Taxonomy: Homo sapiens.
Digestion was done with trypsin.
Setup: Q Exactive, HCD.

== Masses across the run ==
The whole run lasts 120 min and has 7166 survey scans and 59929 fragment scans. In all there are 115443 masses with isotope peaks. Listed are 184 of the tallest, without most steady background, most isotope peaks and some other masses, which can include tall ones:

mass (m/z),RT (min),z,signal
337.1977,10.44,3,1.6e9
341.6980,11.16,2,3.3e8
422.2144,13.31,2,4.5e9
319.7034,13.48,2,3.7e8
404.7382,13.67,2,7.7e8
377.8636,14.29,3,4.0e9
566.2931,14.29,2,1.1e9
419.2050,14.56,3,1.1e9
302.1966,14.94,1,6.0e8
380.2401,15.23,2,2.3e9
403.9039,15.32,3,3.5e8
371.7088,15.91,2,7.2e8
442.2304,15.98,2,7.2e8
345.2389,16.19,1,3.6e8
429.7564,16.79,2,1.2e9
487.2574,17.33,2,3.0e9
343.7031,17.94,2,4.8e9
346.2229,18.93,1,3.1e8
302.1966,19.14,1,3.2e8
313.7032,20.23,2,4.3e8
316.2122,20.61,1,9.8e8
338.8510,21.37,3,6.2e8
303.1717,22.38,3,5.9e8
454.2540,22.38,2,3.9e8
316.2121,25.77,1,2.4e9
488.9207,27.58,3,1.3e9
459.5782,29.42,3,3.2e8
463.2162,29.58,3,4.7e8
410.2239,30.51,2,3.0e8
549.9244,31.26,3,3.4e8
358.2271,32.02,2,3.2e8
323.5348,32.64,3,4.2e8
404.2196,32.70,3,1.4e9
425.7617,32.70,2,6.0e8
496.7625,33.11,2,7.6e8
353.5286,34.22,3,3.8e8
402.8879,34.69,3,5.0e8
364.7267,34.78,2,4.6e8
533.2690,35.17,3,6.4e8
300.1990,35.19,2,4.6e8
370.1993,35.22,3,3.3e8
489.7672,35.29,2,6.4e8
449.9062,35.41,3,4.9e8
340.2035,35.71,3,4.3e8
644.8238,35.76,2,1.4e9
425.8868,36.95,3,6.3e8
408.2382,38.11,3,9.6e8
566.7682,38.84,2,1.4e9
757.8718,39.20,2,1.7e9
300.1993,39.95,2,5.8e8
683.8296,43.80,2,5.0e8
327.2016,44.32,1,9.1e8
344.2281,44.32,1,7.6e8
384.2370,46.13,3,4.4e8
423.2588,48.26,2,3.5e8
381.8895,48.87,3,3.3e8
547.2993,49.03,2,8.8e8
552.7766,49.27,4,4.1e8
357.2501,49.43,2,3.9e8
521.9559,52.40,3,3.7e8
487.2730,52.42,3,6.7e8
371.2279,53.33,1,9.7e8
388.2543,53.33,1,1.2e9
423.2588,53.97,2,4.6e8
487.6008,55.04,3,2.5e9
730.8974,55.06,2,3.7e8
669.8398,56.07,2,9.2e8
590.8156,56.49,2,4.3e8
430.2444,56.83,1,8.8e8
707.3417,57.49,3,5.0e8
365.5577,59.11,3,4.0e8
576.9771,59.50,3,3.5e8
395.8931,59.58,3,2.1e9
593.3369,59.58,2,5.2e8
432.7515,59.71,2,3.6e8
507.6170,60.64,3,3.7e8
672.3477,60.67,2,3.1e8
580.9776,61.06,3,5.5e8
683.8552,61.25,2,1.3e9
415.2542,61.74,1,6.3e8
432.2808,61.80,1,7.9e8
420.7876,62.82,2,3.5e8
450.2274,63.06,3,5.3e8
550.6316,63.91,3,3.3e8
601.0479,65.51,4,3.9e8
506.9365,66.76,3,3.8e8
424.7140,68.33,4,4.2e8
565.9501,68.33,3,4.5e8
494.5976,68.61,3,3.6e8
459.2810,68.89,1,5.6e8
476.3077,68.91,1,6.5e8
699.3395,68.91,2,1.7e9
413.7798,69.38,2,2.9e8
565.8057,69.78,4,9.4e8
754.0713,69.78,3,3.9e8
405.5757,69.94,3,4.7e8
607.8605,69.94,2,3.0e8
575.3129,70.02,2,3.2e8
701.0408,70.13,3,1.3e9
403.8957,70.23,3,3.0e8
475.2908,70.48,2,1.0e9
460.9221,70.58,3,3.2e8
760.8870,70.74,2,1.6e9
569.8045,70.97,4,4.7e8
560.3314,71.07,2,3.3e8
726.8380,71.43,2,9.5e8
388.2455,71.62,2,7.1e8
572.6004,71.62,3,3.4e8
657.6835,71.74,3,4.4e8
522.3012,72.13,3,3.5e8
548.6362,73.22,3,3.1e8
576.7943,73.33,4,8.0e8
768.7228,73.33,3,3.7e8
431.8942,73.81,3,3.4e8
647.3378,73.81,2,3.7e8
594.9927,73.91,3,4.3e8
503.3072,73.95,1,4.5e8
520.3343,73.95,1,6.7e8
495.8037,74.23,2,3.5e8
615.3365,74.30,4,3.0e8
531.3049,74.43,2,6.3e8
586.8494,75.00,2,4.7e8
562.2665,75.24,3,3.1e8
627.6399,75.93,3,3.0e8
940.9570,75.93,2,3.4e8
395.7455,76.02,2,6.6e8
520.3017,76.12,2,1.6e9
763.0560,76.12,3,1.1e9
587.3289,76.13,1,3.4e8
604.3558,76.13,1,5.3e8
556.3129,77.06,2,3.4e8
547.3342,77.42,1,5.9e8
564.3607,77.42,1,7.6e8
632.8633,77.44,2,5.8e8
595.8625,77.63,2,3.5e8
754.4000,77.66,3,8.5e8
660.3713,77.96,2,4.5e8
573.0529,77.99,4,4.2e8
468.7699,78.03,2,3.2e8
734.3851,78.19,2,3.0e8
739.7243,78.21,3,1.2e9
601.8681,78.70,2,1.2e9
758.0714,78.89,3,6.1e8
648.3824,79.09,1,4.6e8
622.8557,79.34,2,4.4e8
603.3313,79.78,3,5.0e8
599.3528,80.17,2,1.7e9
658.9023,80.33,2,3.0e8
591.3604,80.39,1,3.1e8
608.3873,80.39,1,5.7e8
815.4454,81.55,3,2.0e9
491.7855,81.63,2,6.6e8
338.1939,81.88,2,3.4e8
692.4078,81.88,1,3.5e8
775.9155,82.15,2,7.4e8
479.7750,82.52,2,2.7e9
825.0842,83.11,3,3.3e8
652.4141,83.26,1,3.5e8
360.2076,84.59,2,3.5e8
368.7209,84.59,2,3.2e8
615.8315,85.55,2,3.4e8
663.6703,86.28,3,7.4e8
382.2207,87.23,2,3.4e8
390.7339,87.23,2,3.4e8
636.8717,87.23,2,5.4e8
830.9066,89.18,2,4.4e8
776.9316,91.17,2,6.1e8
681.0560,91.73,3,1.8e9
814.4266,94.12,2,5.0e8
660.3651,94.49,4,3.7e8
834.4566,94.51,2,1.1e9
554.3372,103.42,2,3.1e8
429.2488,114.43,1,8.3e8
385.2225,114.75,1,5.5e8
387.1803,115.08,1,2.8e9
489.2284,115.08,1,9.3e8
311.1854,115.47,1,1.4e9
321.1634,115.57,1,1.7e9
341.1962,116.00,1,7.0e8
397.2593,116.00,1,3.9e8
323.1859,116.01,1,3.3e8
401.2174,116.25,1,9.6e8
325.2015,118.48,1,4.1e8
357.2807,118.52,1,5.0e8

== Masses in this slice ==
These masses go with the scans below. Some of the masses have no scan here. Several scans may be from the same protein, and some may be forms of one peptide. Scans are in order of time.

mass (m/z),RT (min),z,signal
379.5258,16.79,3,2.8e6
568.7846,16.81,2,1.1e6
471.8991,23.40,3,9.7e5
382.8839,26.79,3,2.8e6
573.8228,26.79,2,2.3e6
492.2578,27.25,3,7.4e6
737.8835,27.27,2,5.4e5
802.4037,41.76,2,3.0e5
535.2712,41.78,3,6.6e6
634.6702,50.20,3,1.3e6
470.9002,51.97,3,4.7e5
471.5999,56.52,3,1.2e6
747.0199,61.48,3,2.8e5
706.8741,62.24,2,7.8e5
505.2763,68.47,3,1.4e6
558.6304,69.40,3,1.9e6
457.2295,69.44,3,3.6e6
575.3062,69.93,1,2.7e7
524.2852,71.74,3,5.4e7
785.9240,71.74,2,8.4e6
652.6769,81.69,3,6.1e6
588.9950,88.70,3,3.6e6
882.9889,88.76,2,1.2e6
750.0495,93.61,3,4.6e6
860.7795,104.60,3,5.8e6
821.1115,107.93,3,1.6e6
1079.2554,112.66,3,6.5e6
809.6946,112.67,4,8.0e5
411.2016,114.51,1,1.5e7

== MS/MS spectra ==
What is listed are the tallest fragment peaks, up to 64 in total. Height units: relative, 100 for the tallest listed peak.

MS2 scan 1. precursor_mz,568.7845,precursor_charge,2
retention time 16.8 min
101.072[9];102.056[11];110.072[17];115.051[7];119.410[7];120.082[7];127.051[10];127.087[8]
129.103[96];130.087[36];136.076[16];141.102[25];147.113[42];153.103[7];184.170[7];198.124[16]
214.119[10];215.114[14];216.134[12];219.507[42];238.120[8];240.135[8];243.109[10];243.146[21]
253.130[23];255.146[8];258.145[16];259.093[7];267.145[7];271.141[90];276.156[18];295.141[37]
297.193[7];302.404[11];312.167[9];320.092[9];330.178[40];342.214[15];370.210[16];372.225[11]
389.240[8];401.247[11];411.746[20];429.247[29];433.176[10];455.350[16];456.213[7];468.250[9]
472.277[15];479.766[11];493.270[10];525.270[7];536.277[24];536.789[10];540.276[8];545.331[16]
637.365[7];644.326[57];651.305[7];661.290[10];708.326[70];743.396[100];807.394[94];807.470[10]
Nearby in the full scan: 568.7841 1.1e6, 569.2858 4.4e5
Interpretation: SK(gg)VGDM(ox)LEK
Estimated probability: 0.99
From: PCI domain-containing protein 2 (PCID2, Q5JVF3)
Assignments: y1 147.113, y2 276.156, y3 389.240, y4 536.277, y5 651.305, y6 708.326, y7 807.394, y8^2 525.270, b2 330.178, b3 429.247, y1-18 129.103, y1-17 130.087, y2-18 258.145, y4-64 472.277, y6-64 644.326, y7-64 743.396, y8-64^2 493.270, b2-18 312.167, a3 401.247, precursor-64^2 536.789, internal GDM(ox) 320.092, internal GDM(ox)L 433.176, Imm-E 102.056

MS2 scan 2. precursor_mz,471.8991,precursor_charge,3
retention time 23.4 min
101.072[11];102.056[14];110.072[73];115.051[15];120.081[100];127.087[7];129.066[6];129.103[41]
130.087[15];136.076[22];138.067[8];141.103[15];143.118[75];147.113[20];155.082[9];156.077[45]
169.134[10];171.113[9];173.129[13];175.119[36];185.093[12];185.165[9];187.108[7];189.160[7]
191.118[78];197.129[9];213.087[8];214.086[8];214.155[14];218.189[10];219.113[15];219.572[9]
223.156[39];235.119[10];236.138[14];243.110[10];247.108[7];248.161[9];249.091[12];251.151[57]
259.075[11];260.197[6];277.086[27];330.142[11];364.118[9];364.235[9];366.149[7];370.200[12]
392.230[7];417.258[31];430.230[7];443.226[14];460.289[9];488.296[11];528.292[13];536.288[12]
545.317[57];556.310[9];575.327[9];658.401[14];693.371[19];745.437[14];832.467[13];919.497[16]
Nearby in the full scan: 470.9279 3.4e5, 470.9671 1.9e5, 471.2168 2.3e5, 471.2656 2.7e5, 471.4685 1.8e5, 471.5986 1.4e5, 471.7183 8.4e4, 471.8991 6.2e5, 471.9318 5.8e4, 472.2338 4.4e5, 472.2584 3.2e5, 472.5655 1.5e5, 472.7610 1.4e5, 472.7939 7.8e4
Interpretation: AFM(ox)ESSSLQK(gg)R
Estimated probability: 0.99
From: Tectonic-like complex member MKS1 (MKS1, Q9NXB0)
Assignments: y1 175.119, y2 417.258, y3 545.317, y4 658.401, y5 745.437, y6 832.467, y7 919.497, b2 219.113, b3 366.149, y3-17 528.292, a2 191.118, internal M(ox)ES 364.118, Imm-Q 101.072, Imm-E 102.056, Imm-F 120.081

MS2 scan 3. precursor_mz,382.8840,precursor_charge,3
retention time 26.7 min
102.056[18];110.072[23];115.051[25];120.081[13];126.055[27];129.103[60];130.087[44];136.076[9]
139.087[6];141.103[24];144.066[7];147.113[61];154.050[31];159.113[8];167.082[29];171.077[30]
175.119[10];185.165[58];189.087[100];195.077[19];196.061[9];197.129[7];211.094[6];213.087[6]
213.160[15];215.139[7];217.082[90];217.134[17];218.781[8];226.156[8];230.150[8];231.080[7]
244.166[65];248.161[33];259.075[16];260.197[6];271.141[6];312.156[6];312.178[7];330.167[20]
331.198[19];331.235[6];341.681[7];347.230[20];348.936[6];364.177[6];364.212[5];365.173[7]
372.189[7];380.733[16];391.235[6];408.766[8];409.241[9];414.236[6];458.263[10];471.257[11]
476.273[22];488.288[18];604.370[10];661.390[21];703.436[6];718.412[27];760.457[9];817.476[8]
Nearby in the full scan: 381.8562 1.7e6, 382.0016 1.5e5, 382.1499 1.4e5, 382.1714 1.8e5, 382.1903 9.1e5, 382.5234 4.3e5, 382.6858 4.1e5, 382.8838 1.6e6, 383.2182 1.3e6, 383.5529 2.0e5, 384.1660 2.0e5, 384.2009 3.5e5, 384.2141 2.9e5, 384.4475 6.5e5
Interpretation: SELVK(gg)EVTK
Estimated probability: 0.99
From: DIS3-like exonuclease 1 (DIS3L, Q8TF46)
Assignments: y1 147.113, y2 248.161, y3 347.230, y4 476.273, y5 718.412, y6 817.476, y6^2 409.241, b2 217.082, b3 330.167, y1-18 129.103, y1-17 130.087, y2-18 230.150, y4-18 458.263, b3-18 312.156, a2 189.087, internal VK(gg)E 471.257, Imm-E 102.056

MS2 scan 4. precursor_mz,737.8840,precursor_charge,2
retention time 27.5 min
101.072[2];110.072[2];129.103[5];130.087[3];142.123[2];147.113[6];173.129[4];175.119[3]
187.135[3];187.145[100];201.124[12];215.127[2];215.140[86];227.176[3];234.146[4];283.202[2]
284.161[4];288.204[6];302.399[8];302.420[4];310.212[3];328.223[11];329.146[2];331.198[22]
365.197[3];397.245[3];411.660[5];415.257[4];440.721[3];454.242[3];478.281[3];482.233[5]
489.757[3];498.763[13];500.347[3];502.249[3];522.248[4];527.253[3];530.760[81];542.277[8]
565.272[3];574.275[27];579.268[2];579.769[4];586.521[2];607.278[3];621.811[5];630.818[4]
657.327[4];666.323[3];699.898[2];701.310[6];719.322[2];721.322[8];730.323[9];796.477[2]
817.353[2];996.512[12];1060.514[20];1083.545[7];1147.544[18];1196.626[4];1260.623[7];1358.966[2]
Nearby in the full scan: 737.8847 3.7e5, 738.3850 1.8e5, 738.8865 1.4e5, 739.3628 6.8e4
Interpretation: TILSPK(gg)NM(ox)EPSK
Estimated probability: 0.99
From: High affinity cationic amino acid transporter 1 (SLC7A1, P30825)
Assignments: y1 147.113, y2 234.146, y3 331.198, y5 607.278, y6 721.322, y7^2 482.233, y8 1060.514, y8^2 530.760, y9 1147.544, y9^2 574.275, y10 1260.623, y10^2 630.818, b2 215.140, b3 328.223, b4 415.257, y1-18 129.103, y1-17 130.087, y6-64 657.327, y8-64 996.512, y8-64^2 498.763, y8-17^2 522.248, y9-64 1083.545, y9-64^2 542.277, y9-18^2 565.272, y10-64 1196.626, y10-18^2 621.811, b3-18 310.212, b4-18 397.245, a2 187.145, internal LS-28 173.129, internal LS 201.124, internal IL 227.176, internal PK(gg)N 454.242, internal PK(gg)NM(ox)E 730.323

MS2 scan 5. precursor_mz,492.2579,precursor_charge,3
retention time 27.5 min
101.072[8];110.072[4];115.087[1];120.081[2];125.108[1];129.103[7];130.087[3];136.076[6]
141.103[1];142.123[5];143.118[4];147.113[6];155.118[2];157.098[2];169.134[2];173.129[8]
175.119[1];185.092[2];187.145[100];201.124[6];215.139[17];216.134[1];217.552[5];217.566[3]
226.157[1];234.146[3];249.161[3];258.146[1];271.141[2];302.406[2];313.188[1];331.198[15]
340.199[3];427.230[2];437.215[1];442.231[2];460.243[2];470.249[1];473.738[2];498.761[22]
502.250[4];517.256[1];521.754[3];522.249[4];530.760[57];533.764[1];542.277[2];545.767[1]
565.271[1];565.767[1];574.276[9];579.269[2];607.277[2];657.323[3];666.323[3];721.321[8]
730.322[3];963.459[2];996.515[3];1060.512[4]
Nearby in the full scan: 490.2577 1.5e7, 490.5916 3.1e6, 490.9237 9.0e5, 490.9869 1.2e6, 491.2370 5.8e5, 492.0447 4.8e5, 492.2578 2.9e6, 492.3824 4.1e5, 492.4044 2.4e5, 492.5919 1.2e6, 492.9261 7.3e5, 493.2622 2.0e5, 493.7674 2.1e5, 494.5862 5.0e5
The same neutral mass as scan 4, in a different charge state and at about the same time. The peaks in common include scan 4's y1, y2, y3, y5, y6, y8, y8^2 and y9^2.
Interpretation: TILSPK(gg)NM(ox)EPSK
Estimated probability: 0.99
From: High affinity cationic amino acid transporter 1 (SLC7A1, P30825)
Assignments: y1 147.113, y2 234.146, y3 331.198, y4 460.243, y5 607.277, y6 721.321, y7 963.459, y8 1060.512, y8^2 530.760, y9^2 574.276, b2 215.139, y1-18 129.103, y1-17 130.087, y2-18 216.134, y3-18 313.188, y3-18^2 157.098, y4-18 442.231, y6-64 657.323, y8-64 996.515, y8-64^2 498.761, y8-18^2 521.754, y8-17^2 522.249, y9-64^2 542.277, y9-18^2 565.271, y9-17^2 565.767, a2 187.145, internal LS-28 173.129, internal SP 185.092, internal LS 201.124, internal PK(gg) 340.199, internal SPK(gg) 427.230, internal PK(gg)NM(ox)E 730.322

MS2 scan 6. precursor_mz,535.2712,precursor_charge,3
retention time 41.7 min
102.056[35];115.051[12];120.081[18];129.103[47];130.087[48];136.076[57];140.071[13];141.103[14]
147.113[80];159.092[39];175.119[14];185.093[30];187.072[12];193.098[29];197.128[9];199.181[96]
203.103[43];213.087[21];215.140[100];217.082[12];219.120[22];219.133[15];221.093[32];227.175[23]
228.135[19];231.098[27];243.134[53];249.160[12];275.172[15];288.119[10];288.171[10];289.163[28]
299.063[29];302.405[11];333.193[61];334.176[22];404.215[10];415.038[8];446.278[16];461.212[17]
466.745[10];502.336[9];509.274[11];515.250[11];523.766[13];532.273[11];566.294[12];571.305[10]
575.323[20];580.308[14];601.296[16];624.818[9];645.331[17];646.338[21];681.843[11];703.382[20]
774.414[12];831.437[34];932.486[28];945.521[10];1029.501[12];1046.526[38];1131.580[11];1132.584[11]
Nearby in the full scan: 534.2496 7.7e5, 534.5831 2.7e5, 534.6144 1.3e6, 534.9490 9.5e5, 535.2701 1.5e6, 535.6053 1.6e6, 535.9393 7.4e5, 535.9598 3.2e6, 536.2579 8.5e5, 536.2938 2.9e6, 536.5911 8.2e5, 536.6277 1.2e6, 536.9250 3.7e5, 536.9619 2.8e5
Interpretation: IETEGEK(gg)QELWK
Estimated probability: 0.99
From: Tectonic-like complex member MKS1 (MKS1, Q9NXB0)
Assignments: y1 147.113, y2 333.193, y3 446.278, y4 575.323, y5 703.382, y6 945.521, y8 1131.580, y8^2 566.294, b2 243.134, b8 1029.501, b8^2 515.250, y1-18 129.103, y1-17 130.087, a2 215.140, internal TEG 288.119, Imm-E 102.056, Imm-W 159.092, y8 M+1 1132.584

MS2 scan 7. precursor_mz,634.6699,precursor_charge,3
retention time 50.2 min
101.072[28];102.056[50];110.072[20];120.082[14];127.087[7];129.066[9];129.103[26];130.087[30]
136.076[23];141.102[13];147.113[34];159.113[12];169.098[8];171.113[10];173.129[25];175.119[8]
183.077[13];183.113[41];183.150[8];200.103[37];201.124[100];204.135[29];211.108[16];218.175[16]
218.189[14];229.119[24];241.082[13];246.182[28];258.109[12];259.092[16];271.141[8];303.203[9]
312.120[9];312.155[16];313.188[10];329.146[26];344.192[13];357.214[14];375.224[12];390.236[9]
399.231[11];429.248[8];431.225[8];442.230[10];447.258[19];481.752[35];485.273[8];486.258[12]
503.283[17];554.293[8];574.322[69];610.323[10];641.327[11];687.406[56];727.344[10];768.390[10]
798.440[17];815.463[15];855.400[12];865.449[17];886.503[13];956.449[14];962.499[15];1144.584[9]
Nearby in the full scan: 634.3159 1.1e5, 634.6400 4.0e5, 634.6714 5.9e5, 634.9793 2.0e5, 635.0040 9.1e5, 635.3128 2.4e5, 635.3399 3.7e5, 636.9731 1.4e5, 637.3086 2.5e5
Interpretation: EVTK(gg)SVEEAQLAQEVK
Estimated probability: 0.90
From: DIS3-like exonuclease 1 (DIS3L, Q8TF46)
Assignments: y1 147.113, y2 246.182, y3 375.224, y4 503.283, y5 574.322, y6 687.406, y7 815.463, y8 886.503, y10 1144.584, b2 229.119, y1-18 129.103, y1-17 130.087, y3-18 357.214, y4-18 485.273, y4-17 486.258, y7-17 798.440, y7-18^2 399.231, b2-18 211.108, b3-18 312.155, b4-18 554.293, b5-18 641.327, a1 102.056, a2 201.124, internal AQ 200.103, internal EE-18 241.082, internal QE 258.109, internal EE 259.092, internal AQL 313.188, internal EAQ 329.146, internal TK(gg) 344.192, internal K(gg)SV 429.248, internal TK(gg)S 431.225, internal EAQL 442.230, Imm-Q 101.072

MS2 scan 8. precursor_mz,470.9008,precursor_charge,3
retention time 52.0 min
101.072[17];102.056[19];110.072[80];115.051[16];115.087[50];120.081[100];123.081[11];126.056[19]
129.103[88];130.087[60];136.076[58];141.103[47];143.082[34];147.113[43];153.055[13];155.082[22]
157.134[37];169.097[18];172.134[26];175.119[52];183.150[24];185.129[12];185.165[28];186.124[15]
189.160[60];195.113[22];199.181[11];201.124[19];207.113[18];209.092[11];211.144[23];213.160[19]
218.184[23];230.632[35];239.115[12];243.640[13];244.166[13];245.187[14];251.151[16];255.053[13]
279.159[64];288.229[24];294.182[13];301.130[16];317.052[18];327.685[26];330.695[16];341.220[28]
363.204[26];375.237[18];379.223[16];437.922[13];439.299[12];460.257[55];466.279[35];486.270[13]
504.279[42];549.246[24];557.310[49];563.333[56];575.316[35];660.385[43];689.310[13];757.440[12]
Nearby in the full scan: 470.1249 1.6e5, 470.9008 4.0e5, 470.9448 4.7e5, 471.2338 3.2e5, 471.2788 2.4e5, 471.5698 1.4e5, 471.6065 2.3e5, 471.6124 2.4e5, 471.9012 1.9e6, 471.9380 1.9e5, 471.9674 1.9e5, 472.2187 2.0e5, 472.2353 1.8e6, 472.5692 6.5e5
Interpretation: YHLM(ox)QFAEVTR
Estimated probability: 0.80
Could also be: none of these, 0.20
From: PCI domain-containing protein 2 (PCID2, Q5JVF3), if the peptide is right
Assignments: y1 175.119, y3 375.237, y4 504.279, y5 575.316, b2 301.130, b5 689.310, y4-18 486.270, y4-18^2 243.640, y5-18 557.310, y5-18^2 279.159, Imm-Q 101.072, Imm-E 102.056, Imm-H 110.072, Imm-F 120.081, Imm-Y 136.076
Further peaks fit a co-eluting peptide: APPPPPPPPPPPPR, charge 3, m/z 470.94; its peaks: b2 169.097, b4 363.204, b5 460.257, y4 466.279, y5 563.333, y6 660.385, y7 757.440

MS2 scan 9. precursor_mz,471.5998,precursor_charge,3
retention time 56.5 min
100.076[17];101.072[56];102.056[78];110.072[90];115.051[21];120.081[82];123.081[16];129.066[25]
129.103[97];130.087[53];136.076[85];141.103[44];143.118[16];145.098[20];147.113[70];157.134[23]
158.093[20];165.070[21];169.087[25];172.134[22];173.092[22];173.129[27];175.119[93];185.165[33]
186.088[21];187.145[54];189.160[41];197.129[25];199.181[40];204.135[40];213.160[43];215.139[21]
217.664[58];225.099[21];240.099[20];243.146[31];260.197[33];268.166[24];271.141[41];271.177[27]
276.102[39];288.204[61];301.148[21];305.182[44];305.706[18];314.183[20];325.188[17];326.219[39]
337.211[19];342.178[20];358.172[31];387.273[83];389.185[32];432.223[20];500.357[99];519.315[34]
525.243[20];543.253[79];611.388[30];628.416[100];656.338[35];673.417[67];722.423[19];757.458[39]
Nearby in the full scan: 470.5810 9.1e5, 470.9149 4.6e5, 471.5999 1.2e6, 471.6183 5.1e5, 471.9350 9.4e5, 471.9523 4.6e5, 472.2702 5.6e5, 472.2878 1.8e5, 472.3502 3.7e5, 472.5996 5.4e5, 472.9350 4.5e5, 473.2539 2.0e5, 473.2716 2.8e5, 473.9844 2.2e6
Interpretation: K(gg)DGQIEQLVLR
Estimated probability: 0.99
From: Inactive rhomboid protein 2 (RHBDF2, Q6PJF5)
Assignments: y1 175.119, y2 288.204, y3 387.273, y4 500.357, y5 628.416, y6 757.458, b2 358.172, b4 543.253, b5 656.338, y1-17 158.093, y2-17 271.177, y5-17 611.388, y9-18^2 519.315, b4-18 525.243, Imm-Q 101.072, Imm-E 102.056

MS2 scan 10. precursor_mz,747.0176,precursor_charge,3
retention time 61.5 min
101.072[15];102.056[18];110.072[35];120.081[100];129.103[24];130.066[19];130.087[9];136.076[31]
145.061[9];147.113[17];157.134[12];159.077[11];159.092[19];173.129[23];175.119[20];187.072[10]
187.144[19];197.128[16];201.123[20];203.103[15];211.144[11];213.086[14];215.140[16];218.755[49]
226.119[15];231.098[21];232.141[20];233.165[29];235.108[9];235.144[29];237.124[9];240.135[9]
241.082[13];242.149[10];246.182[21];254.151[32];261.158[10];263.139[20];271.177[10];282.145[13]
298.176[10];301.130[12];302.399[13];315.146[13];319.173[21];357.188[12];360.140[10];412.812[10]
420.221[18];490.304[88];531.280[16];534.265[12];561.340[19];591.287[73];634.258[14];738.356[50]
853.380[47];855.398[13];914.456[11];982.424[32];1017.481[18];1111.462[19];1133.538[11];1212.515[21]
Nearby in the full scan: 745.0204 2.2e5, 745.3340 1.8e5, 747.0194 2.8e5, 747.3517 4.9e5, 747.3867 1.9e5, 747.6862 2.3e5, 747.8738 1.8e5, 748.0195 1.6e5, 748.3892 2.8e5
Interpretation: GSVK(gg)NWQLTEEDFGNTSGR
Estimated probability: 0.99
From: High affinity cationic amino acid transporter 1 (SLC7A1, P30825)
Assignments: y1 175.119, y2 232.141, y3 319.173, y4 420.221, y5 534.265, y6 591.287, y7 738.356, y8 853.380, y9 982.424, y10 1111.462, y11 1212.515, b2 145.061, b7 914.456, b3-18 226.119, internal TEE 360.140, Imm-Q 101.072, Imm-E 102.056, Imm-F 120.081, Imm-W 159.092

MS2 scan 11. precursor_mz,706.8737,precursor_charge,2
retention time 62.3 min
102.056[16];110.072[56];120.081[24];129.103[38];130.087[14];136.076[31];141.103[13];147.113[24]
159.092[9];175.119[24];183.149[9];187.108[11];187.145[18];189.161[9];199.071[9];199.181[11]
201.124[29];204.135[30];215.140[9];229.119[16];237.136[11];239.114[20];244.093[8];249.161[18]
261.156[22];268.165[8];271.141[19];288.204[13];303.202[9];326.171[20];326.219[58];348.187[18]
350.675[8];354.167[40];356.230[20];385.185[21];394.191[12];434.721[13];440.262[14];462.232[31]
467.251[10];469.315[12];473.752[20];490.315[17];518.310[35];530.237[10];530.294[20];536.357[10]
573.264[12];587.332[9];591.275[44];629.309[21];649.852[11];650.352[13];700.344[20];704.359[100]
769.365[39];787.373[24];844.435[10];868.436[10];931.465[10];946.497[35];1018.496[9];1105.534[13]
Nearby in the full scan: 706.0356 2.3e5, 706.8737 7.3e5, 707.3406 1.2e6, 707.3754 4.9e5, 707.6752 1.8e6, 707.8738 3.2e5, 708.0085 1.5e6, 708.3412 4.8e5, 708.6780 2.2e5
Interpretation: (pyro)-QEILK(gg)LENSGGK
Estimated probability: 0.99
From: Tectonic-like complex member MKS1 (MKS1, Q9NXB0)
Assignments: y1 147.113, y2 204.135, y3 261.156, y4 348.187, y5 462.232, y6 591.275, y7 704.359, y8 946.497, y8^2 473.752, y9^2 530.294, b3 354.167, b4 467.251, y1-18 129.103, y1-17 130.087, y2-17 187.108, y6-18 573.264, a3 326.171, internal ILK(gg) 469.315, Imm-E 102.056
Further peaks fit a co-eluting peptide: HTFSGVASVESSSGEAFHVGK, charge 3, m/z 707.34; its peaks: b2 239.114, y3 303.202, y4 440.262, b5 530.237, y5 587.332, b6 629.309, b7 700.344, b8 787.373, y8 844.435, y9 931.465, y10 1018.496, y11 1105.534

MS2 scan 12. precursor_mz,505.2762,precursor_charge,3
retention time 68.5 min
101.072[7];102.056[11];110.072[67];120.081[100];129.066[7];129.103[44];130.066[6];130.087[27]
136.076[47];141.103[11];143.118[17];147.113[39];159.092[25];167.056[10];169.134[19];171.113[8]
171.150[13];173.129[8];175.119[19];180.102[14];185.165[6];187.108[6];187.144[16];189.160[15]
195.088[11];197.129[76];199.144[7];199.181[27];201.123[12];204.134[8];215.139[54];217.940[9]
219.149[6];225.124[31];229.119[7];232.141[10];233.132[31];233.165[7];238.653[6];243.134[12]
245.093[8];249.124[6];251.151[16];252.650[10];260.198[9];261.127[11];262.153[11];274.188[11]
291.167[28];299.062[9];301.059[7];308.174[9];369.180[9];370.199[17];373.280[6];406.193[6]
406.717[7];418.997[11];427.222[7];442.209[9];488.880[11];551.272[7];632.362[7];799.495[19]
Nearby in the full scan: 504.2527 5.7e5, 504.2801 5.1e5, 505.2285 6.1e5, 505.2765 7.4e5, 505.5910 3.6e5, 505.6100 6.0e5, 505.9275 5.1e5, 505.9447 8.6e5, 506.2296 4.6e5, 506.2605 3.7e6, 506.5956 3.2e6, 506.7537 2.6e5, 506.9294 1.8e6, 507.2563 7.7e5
Interpretation: M(ox)LLGHM(ox)PTVELLK
Estimated probability: 0.90
From: PCI domain-containing protein 2 (PCID2, Q5JVF3)
Assignments: y1 147.113, y2 260.198, y3 373.280, y3^2 187.144, y7 799.495, b2 261.127, y1-18 129.103, y1-17 130.087, b2-64 197.129, a2 233.132, internal LGH 308.174, internal PTVE 427.222, Imm-E 102.056, Imm-H 110.072

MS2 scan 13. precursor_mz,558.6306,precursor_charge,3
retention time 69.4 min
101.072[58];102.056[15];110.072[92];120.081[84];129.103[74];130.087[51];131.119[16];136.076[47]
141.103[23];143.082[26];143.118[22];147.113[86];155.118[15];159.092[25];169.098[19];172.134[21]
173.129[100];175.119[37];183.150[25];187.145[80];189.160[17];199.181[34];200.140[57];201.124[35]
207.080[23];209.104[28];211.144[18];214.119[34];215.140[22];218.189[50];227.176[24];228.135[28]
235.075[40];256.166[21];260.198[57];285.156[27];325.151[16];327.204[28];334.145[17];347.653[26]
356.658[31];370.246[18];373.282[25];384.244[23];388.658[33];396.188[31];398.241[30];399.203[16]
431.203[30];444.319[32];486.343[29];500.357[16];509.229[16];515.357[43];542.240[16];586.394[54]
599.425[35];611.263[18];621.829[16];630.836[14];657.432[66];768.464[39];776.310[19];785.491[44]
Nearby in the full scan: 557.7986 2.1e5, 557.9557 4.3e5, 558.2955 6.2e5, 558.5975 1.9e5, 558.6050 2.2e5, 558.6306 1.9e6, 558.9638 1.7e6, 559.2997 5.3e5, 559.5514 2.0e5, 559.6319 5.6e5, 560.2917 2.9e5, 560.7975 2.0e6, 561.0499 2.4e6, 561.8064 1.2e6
Interpretation: M(ox)SVAHM(ox)SLQAAAALLK
Estimated probability: 0.99
From: Inactive rhomboid protein 2 (RHBDF2, Q6PJF5)
Assignments: y1 147.113, y2 260.198, y3 373.282, y3^2 187.145, y4 444.319, y5 515.357, y6 586.394, y7 657.432, y8 785.491, b2 235.075, b3 334.145, b5 542.240, b7 776.310, b7^2 388.658, b9^2 509.229, y1-18 129.103, y1-17 130.087, y8-17 768.464, a2 207.080, internal AAA 214.119, internal AAL 256.166, internal AAAA 285.156, internal AAAL 327.204, Imm-Q 101.072, Imm-H 110.072

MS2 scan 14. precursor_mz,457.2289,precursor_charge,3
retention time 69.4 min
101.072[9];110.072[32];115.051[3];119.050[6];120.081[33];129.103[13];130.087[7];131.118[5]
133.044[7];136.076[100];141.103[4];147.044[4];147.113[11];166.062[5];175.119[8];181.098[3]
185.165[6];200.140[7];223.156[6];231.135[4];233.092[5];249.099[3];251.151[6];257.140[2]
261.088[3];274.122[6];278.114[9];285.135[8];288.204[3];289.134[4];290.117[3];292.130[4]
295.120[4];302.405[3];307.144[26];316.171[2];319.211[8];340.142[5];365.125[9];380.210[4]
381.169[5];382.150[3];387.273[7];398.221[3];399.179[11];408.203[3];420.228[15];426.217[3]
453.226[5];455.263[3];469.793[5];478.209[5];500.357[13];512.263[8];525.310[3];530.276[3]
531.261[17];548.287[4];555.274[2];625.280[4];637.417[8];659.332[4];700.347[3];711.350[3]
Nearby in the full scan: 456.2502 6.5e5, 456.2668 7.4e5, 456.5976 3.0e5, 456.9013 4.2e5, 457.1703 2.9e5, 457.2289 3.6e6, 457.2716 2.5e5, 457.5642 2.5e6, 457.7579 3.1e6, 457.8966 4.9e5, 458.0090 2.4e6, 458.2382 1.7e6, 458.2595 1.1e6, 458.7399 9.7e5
Interpretation: NFHIFYQIC(cam)K
Estimated probability: 0.99
From: Unconventional myosin-XIX (MYO19, Q96H55)
Assignments: y1 147.113, y2 307.144, y3 420.228, y4 548.287, y5 711.350, b3 399.179, b4 512.263, b5 659.332, y1-18 129.103, y1-17 130.087, y2-18 289.134, y2-17 290.117, y4-18 530.276, y4-17 531.261, b3-18 381.169, b3-17 382.150, internal HI-28 223.156, internal HI 251.151, internal FH-28 257.140, internal IC(cam) 274.122, internal FH 285.135, internal YQ 292.130, internal FHI 398.221, Imm-Q 101.072, Imm-H 110.072, Imm-F 120.081, Imm-C(cam) 133.044, Imm-Y 136.076

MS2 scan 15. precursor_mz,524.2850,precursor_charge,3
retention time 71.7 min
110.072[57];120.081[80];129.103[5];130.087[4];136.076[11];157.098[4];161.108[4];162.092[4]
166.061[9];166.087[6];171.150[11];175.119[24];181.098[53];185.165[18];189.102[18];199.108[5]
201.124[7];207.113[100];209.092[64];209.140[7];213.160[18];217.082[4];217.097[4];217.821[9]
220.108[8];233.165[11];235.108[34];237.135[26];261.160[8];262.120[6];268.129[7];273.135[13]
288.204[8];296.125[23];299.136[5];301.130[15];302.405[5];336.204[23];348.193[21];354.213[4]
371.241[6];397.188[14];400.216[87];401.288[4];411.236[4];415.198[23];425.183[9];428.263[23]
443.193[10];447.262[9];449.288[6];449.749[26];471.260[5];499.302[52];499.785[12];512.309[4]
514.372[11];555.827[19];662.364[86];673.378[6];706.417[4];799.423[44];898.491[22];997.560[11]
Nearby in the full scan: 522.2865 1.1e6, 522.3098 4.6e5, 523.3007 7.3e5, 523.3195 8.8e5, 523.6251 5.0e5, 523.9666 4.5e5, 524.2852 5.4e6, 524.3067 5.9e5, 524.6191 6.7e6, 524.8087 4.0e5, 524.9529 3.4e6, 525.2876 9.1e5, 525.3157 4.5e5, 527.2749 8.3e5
Interpretation: EPSFIVVHYAGPVR
Estimated probability: 0.99
From: Unconventional myosin-XIX (MYO19, Q96H55)
Assignments: y1 175.119, y3 371.241, y4 428.263, y5 499.302, y6 662.364, y7 799.423, y7^2 400.216, y8 898.491, y8^2 449.749, y9 997.560, y10^2 555.827, y3-17 354.213, y4-17 411.236, b2-18 209.092, b3-18 296.125, b4-18 443.193, a2 199.108, internal IV-28 185.165, internal SF-28 207.113, internal VH-28 209.140, internal IV 213.160, internal SF-18 217.097, internal FI-28 233.165, internal SF 235.108, internal VH 237.135, internal FI 261.160, internal HY-28 273.135, internal HY 301.130, internal VVH 336.204, internal SFI 348.193, internal SFIV 447.262, internal IVVH 449.288, Imm-H 110.072, Imm-F 120.081, Imm-Y 136.076

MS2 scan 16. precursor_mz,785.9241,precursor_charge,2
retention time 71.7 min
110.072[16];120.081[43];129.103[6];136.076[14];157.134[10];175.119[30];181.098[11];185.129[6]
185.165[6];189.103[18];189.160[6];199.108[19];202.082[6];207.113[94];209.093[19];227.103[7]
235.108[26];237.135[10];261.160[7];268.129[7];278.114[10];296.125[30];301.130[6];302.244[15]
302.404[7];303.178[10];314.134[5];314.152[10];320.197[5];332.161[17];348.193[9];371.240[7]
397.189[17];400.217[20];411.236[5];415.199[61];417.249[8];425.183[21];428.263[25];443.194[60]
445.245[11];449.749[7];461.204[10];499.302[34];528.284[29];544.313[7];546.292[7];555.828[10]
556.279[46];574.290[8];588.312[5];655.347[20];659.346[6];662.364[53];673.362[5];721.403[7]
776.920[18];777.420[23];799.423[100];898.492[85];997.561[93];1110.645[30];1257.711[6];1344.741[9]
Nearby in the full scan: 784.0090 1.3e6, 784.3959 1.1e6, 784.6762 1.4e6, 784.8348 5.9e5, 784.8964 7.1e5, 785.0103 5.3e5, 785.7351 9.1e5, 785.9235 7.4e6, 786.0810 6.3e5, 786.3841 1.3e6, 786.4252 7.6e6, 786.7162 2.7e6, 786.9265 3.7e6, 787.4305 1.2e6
Same neutral mass as scan 15, at another charge and at about the same time. Shared peaks include scan 15's y5, y6, y7, y7^2, y8, y8^2, y9 and y10^2.
Interpretation: EPSFIVVHYAGPVR
Estimated probability: 0.99
From: Unconventional myosin-XIX (MYO19, Q96H55)
Assignments: y1 175.119, y3 371.240, y4 428.263, y5 499.302, y6 662.364, y7 799.423, y7^2 400.217, y8 898.492, y8^2 449.749, y9 997.561, y10 1110.645, y10^2 555.828, y11 1257.711, y12 1344.741, y13^2 721.403, b2 227.103, b3 314.134, b4 461.204, b5 574.290, b6 673.362, y4-17 411.236, b2-18 209.093, b3-18 296.125, b4-18 443.194, b5-18 556.279, b6-18 655.347, a2 199.108, a5 546.292, precursor-18^2 776.920, precursor-17^2 777.420, internal SF-28 207.113, internal SF 235.108, internal VH 237.135, internal FI 261.160, internal HY 301.130, internal PSF-18 314.152, internal PSF 332.161, internal SFI 348.193, internal PSFI 445.245, internal PSFIV 544.313, Imm-H 110.072, Imm-F 120.081, Imm-Y 136.076

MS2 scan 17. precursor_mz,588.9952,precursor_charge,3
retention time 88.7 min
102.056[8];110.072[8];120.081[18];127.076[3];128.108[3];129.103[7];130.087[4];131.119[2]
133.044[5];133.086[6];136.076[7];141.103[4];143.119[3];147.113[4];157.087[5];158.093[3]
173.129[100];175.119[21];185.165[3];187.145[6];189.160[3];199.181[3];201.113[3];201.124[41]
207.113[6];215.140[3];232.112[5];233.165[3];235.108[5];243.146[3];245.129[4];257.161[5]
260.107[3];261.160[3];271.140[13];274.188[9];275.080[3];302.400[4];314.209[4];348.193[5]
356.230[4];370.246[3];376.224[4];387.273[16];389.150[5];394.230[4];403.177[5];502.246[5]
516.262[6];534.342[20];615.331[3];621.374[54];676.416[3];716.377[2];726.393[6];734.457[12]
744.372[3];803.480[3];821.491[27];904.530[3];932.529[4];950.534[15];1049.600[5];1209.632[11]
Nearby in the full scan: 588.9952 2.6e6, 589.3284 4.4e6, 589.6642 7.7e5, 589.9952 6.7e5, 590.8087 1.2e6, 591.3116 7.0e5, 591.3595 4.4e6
Interpretation: SLLK(gg)C(cam)VESLSFIVR
Estimated probability: 0.99
From: Golgi-specific brefeldin A-resistance guanine nucleotide exchange factor 1 (GBF1, Q92538)
Assignments: y1 175.119, y2 274.188, y3 387.273, y4 534.342, y5 621.374, y6 734.457, y7 821.491, y8 950.534, y9 1049.600, y10 1209.632, y11^2 726.393, b2 201.124, b3 314.209, b5 716.377, b8^2 516.262, y1-17 158.093, y2-17 257.161, y3-17 370.246, y7-18 803.480, y8-18 932.529, a2 173.129, internal SF-28 207.113, internal C(cam)V-28 232.112, internal FI-28 233.165, internal SF 235.108, internal C(cam)V 260.107, internal FI 261.160, internal LSF 348.193, internal LK(gg) 356.230, internal C(cam)VE 389.150, internal K(gg)C(cam) 403.177, internal K(gg)C(cam)V 502.246, internal LK(gg)C(cam)V 615.331, Imm-E 102.056, Imm-F 120.081, Imm-C(cam) 133.044

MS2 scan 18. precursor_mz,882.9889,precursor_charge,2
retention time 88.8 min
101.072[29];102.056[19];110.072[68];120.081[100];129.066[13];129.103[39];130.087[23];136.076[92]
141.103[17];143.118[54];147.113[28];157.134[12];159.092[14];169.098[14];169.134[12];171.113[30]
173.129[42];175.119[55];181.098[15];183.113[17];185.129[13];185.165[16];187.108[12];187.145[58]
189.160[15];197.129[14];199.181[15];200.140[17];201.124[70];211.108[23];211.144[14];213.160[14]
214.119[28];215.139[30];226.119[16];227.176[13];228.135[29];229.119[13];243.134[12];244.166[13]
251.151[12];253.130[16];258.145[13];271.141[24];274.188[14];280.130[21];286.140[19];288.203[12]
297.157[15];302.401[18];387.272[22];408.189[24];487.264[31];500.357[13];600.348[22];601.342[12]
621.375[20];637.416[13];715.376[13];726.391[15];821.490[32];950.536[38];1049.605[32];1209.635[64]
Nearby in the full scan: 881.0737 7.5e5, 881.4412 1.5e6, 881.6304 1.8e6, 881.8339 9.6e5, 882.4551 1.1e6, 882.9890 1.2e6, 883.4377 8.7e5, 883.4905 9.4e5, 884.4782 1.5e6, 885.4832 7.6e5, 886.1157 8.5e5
Same neutral mass as scan 17, in a different charge state and at about the same time. Recurring here: that scan's y2, y3, y5, y7, y8, y9, y10 and y11^2.
Interpretation: SLLK(gg)C(cam)VESLSFIVR
Estimated probability: 0.99
From: Golgi-specific brefeldin A-resistance guanine nucleotide exchange factor 1 (GBF1, Q92538)
Assignments: y1 175.119, y2 274.188, y3 387.272, y5 621.375, y7 821.490, y8 950.536, y9 1049.605, y10 1209.635, y11^2 726.391, b2 201.124, b2-18 183.113, a2 173.129, Imm-E 102.056, Imm-F 120.081

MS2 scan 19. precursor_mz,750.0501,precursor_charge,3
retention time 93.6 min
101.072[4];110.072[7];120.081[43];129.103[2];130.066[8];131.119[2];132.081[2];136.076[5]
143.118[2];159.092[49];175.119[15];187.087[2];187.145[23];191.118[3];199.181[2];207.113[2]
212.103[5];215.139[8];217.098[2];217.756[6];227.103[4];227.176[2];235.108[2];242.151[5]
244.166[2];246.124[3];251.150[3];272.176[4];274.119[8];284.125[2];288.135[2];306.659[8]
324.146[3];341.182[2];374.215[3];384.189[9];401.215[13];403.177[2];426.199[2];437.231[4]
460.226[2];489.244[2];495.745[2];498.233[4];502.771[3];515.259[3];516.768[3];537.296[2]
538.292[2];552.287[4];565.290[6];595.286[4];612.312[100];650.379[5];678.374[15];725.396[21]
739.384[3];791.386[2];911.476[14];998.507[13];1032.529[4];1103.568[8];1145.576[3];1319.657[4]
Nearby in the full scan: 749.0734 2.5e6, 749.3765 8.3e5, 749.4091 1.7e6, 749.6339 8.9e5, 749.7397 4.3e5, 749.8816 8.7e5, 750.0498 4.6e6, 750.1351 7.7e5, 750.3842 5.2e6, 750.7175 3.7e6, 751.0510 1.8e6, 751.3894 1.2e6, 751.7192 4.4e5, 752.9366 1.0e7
Interpretation: LQWHLPEGAAFSWLPNPER
Estimated probability: 0.99
From: Unconventional myosin-XIX (MYO19, Q96H55)
Assignments: y1 175.119, y3 401.215, y4 515.259, y5 612.312, y5^2 306.659, y6 725.396, y7 911.476, y8 998.507, y9 1145.576, b2 242.151, b4 565.290, b5 678.374, b9 1032.529, b9^2 516.768, b10 1103.568, b10^2 552.287, y3-17 384.189, y4-17 498.233, y5-17 595.286, b12-18 1319.657, a4 537.296, a5 650.379, internal FS-28 207.113, internal PN 212.103, internal FS-18 217.098, internal PE 227.103, internal FS 235.108, internal SW-28 246.124, internal HL 251.150, internal SW 274.119, internal PEG 284.125, internal WH 324.146, internal PEGAA 426.199, internal WHL 437.231, Imm-Q 101.072, Imm-H 110.072, Imm-F 120.081, Imm-W 159.092

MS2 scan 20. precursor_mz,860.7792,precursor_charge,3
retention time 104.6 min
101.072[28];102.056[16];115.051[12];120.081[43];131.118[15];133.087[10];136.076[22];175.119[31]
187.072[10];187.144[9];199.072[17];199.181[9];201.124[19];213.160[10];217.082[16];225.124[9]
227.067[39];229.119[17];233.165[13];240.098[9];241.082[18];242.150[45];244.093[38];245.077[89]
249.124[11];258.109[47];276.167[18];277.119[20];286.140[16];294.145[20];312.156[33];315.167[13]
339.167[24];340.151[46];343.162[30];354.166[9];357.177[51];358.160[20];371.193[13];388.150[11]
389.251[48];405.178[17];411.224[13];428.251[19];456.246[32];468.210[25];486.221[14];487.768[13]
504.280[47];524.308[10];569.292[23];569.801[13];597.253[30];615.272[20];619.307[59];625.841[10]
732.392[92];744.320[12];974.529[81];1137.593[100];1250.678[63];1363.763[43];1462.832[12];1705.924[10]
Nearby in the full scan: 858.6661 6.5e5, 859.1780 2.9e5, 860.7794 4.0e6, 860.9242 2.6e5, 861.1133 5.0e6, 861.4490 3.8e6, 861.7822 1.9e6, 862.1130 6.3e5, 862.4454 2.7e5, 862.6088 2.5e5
Interpretation: EDLQEFLGGEVLLYK(gg)LDDLTR
Estimated probability: 0.99
From: Unconventional myosin-XIX (MYO19, Q96H55)
Assignments: y1 175.119, y2 276.167, y3 389.251, y4 504.280, y5 619.307, y6 732.392, y7 974.529, y7^2 487.768, y8 1137.593, y9 1250.678, y9^2 625.841, y10 1363.763, y11 1462.832, y14 1705.924, b2 245.077, b3 358.160, b4 486.221, b2-18 227.067, b3-18 340.151, b4-18 468.210, b5-18 597.253, b6-18 744.320, a1 102.056, a2 217.082, internal GG 115.051, internal GE 187.072, internal DL-28 201.124, internal VL 213.160, internal DL 229.119, internal QE-18 240.098, internal LQ 242.150, internal GGE 244.093, internal EF-28 249.124, internal QE 258.109, internal EF 277.119, internal GEV 286.140, internal GGEV 343.162, internal DLQ 357.177, internal LQE 371.193, internal QEF 405.178, Imm-Q 101.072, Imm-F 120.081, Imm-Y 136.076

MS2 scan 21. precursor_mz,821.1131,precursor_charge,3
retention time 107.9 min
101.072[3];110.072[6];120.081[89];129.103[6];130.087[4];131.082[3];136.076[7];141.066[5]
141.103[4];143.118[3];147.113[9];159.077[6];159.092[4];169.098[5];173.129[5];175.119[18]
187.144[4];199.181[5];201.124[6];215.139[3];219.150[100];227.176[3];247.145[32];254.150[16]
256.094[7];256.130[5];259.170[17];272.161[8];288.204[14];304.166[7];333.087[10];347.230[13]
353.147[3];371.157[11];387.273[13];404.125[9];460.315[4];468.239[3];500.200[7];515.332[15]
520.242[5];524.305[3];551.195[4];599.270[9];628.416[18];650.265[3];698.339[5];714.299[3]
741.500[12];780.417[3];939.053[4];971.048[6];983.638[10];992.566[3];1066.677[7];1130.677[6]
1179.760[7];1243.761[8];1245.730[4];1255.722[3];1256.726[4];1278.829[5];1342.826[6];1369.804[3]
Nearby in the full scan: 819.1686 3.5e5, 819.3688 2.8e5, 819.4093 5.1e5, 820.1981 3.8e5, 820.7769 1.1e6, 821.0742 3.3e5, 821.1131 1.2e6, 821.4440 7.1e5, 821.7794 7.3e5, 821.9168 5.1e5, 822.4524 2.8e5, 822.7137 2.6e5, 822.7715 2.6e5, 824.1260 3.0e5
Interpretation: FVGTDPASDEVVLM(ox)K(gg)ILQVLR picked at isotope +1
Estimated probability: 0.99
From: Golgi-specific brefeldin A-resistance guanine nucleotide exchange factor 1 (GBF1, Q92538)
Assignments: y1 175.119, y2 288.204, y3 387.273, y4 515.332, y5 628.416, y6 741.500, y7 983.638, y8 1130.677, y9 1243.761, y10 1342.826, y16^2 971.048, b2 247.145, b3 304.166, b5 520.242, y8-64 1066.677, y9-64 1179.760, y10-64 1278.829, y16-64^2 939.053, a2 219.150, internal GT-28 131.082, internal GT-18 141.066, internal PA-28 141.103, internal GT 159.077, internal PA 169.098, internal IL-28 199.181, internal IL 227.176, internal PAS 256.130, internal GTDP 371.157, internal PASDE 500.200, internal PASDEV 599.270, Imm-Q 101.072, Imm-F 120.081

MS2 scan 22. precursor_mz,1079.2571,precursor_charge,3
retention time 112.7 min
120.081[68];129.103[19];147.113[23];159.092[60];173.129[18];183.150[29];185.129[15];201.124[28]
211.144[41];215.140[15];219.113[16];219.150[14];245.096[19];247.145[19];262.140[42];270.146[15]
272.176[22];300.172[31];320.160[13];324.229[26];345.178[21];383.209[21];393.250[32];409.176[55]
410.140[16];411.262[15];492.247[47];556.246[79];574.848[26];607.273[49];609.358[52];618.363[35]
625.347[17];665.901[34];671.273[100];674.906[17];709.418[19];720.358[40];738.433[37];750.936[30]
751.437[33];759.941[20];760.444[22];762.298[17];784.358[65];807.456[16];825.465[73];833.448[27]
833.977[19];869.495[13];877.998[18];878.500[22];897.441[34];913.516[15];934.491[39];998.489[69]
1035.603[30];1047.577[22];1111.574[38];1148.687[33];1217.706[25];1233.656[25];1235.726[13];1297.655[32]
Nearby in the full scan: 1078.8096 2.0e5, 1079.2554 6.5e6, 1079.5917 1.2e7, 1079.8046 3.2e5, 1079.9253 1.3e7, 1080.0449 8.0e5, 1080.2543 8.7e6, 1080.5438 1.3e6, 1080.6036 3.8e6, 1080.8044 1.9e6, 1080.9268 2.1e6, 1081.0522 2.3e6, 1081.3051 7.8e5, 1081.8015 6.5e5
Interpretation: VFLQHLSPLLSLSTFAALWLTILDFM(ox)DK
Estimated probability: 0.99
From: Golgi-specific brefeldin A-resistance guanine nucleotide exchange factor 1 (GBF1, Q92538)
Assignments: y1 147.113, y2 262.140, y3 409.176, y4 556.246, y5 671.273, y6 784.358, y7 897.441, y8 998.489, y9 1111.574, y10 1297.655, b2 247.145, b5 625.347, b6 738.433, b7 825.465, b9 1035.603, b10 1148.687, b10^2 574.848, b11 1235.726, b11^2 618.363, b12^2 674.906, b16^2 877.998, b17^2 913.516, y1-18 129.103, y3-64 345.178, y4-64 492.247, y5-64 607.273, y6-64 720.358, y7-64 833.448, y8-64 934.491, y9-64 1047.577, y10-64 1233.656, b7-18 807.456, b11-18 1217.706, b11-18^2 609.358, b12-18^2 665.901, b13-18^2 709.418, b14-18^2 759.941, a2 219.150, internal LS-28 173.129, internal PL-28 183.150, internal AL 185.129, internal LS 201.124, internal PL 211.144, internal LT 215.140, internal FA 219.113, internal LW-28 272.176, internal LW 300.172, internal TFA 320.160, internal PLL 324.229, internal DFM(ox) 410.140, internal LSPL 411.262, Imm-F 120.081, Imm-W 159.092, b14-18^2 M+1 760.444, b16^2 M+1 878.500

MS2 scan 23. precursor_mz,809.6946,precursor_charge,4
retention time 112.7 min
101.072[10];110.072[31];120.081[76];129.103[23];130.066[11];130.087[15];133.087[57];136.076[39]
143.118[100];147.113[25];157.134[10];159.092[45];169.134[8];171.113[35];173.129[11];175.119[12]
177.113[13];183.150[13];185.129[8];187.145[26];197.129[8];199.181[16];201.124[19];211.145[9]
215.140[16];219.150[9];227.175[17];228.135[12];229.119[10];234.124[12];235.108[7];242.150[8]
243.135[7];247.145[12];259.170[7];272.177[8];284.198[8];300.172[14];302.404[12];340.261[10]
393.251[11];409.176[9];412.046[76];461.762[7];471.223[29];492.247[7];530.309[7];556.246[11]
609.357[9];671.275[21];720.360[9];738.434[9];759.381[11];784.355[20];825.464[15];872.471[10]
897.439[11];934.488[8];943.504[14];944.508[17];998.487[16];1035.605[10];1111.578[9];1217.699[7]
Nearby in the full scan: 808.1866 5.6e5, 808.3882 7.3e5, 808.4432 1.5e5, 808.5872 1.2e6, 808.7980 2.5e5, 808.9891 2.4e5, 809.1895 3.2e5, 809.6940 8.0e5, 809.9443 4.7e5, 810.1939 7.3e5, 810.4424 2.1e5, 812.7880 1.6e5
The same neutral mass as scan 22, at another charge and at about the same time. Recurring here: that scan's y1, y3, y4, y5, y6, y7, y8 and y9.
Interpretation: VFLQHLSPLLSLSTFAALWLTILDFM(ox)DK
Estimated probability: 0.90
From: Golgi-specific brefeldin A-resistance guanine nucleotide exchange factor 1 (GBF1, Q92538)
Assignments: y1 147.113, y3 409.176, y4 556.246, y5 671.275, y6 784.355, y7 897.439, y8 998.487, y9 1111.578, b2 247.145, b6 738.434, b7 825.464, b8^2 461.762, b9 1035.605, y1-18 129.103, y1-17 130.087, y4-64 492.247, y6-64 720.360, y8-64 934.488, b11-18 1217.699, b11-18^2 609.357, a2 219.150, Imm-Q 101.072, Imm-H 110.072, Imm-F 120.081, Imm-W 159.092

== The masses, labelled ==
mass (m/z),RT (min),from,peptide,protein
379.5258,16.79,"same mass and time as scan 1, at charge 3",SK(gg)VGDM(ox)LEK,PCID2
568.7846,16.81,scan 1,SK(gg)VGDM(ox)LEK,PCID2
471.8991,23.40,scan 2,AFM(ox)ESSSLQK(gg)R,MKS1
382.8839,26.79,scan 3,SELVK(gg)EVTK,DIS3L
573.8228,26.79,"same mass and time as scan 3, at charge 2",SELVK(gg)EVTK,DIS3L
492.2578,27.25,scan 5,TILSPK(gg)NM(ox)EPSK,SLC7A1
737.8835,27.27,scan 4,TILSPK(gg)NM(ox)EPSK,SLC7A1
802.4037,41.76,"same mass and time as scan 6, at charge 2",IETEGEK(gg)QELWK,MKS1
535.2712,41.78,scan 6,IETEGEK(gg)QELWK,MKS1
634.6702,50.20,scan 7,EVTK(gg)SVEEAQLAQEVK,DIS3L
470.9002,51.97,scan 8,YHLM(ox)QFAEVTR (uncertain),"PCID2, if the peptide is right"
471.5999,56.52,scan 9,K(gg)DGQIEQLVLR,RHBDF2
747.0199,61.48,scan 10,GSVK(gg)NWQLTEEDFGNTSGR,SLC7A1
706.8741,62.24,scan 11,(pyro)-QEILK(gg)LENSGGK,MKS1
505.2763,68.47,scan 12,M(ox)LLGHM(ox)PTVELLK,PCID2
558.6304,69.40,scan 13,M(ox)SVAHM(ox)SLQAAAALLK,RHBDF2
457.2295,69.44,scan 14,NFHIFYQIC(cam)K,MYO19
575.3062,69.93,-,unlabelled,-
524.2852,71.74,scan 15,EPSFIVVHYAGPVR,MYO19
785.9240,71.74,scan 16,EPSFIVVHYAGPVR,MYO19
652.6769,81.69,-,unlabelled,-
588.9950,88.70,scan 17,SLLK(gg)C(cam)VESLSFIVR,GBF1
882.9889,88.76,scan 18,SLLK(gg)C(cam)VESLSFIVR,GBF1
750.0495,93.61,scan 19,LQWHLPEGAAFSWLPNPER,MYO19
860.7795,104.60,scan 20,EDLQEFLGGEVLLYK(gg)LDDLTR,MYO19
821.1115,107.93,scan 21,FVGTDPASDEVVLM(ox)K(gg)ILQVLR picked at isotope +1,GBF1
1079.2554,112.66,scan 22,VFLQHLSPLLSLSTFAALWLTILDFM(ox)DK,GBF1
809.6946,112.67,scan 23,VFLQHLSPLLSLSTFAALWLTILDFM(ox)DK,GBF1
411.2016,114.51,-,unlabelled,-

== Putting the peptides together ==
- Scans 1 and 12: 2 peptides of PCI domain-containing protein 2 (PCID2, Q5JVF3). These scans cover residues 132-140 and 260-272 of its 399 residues. Scan 8 may belong here too.
- Scans 2, 6 and 11: 3 peptides of Tectonic-like complex member MKS1 (MKS1, Q9NXB0). These scans cover residues 109-120, 251-262 and 498-508 of its 559 residues.
- Scans 3 and 7: 2 peptides of DIS3-like exonuclease 1 (DIS3L, Q8TF46). These scans cover residues 994-1014 of its 1054 residues.
- Scans 4, 5 and 10: 2 peptides of High affinity cationic amino acid transporter 1 (SLC7A1, P30825). These scans cover residues 212-230 and 479-490 of its 629 residues.
- Scans 9 and 13: 2 peptides of Inactive rhomboid protein 2 (RHBDF2, Q6PJF5). These scans cover residues 238-253 and 479-489 of its 856 residues.
- Scans 14, 15, 16, 19 and 20: 4 peptides of Unconventional myosin-XIX (MYO19, Q96H55). These scans cover residues 22-42, 234-243, 251-269 and 524-537 of its 970 residues.
- Scans 17, 18, 21, 22 and 23: 3 peptides of Golgi-specific brefeldin A-resistance guanine nucleotide exchange factor 1 (GBF1, Q92538). These scans cover residues 121-141, 1389-1402 and 1627-1654 of its 1860 residues.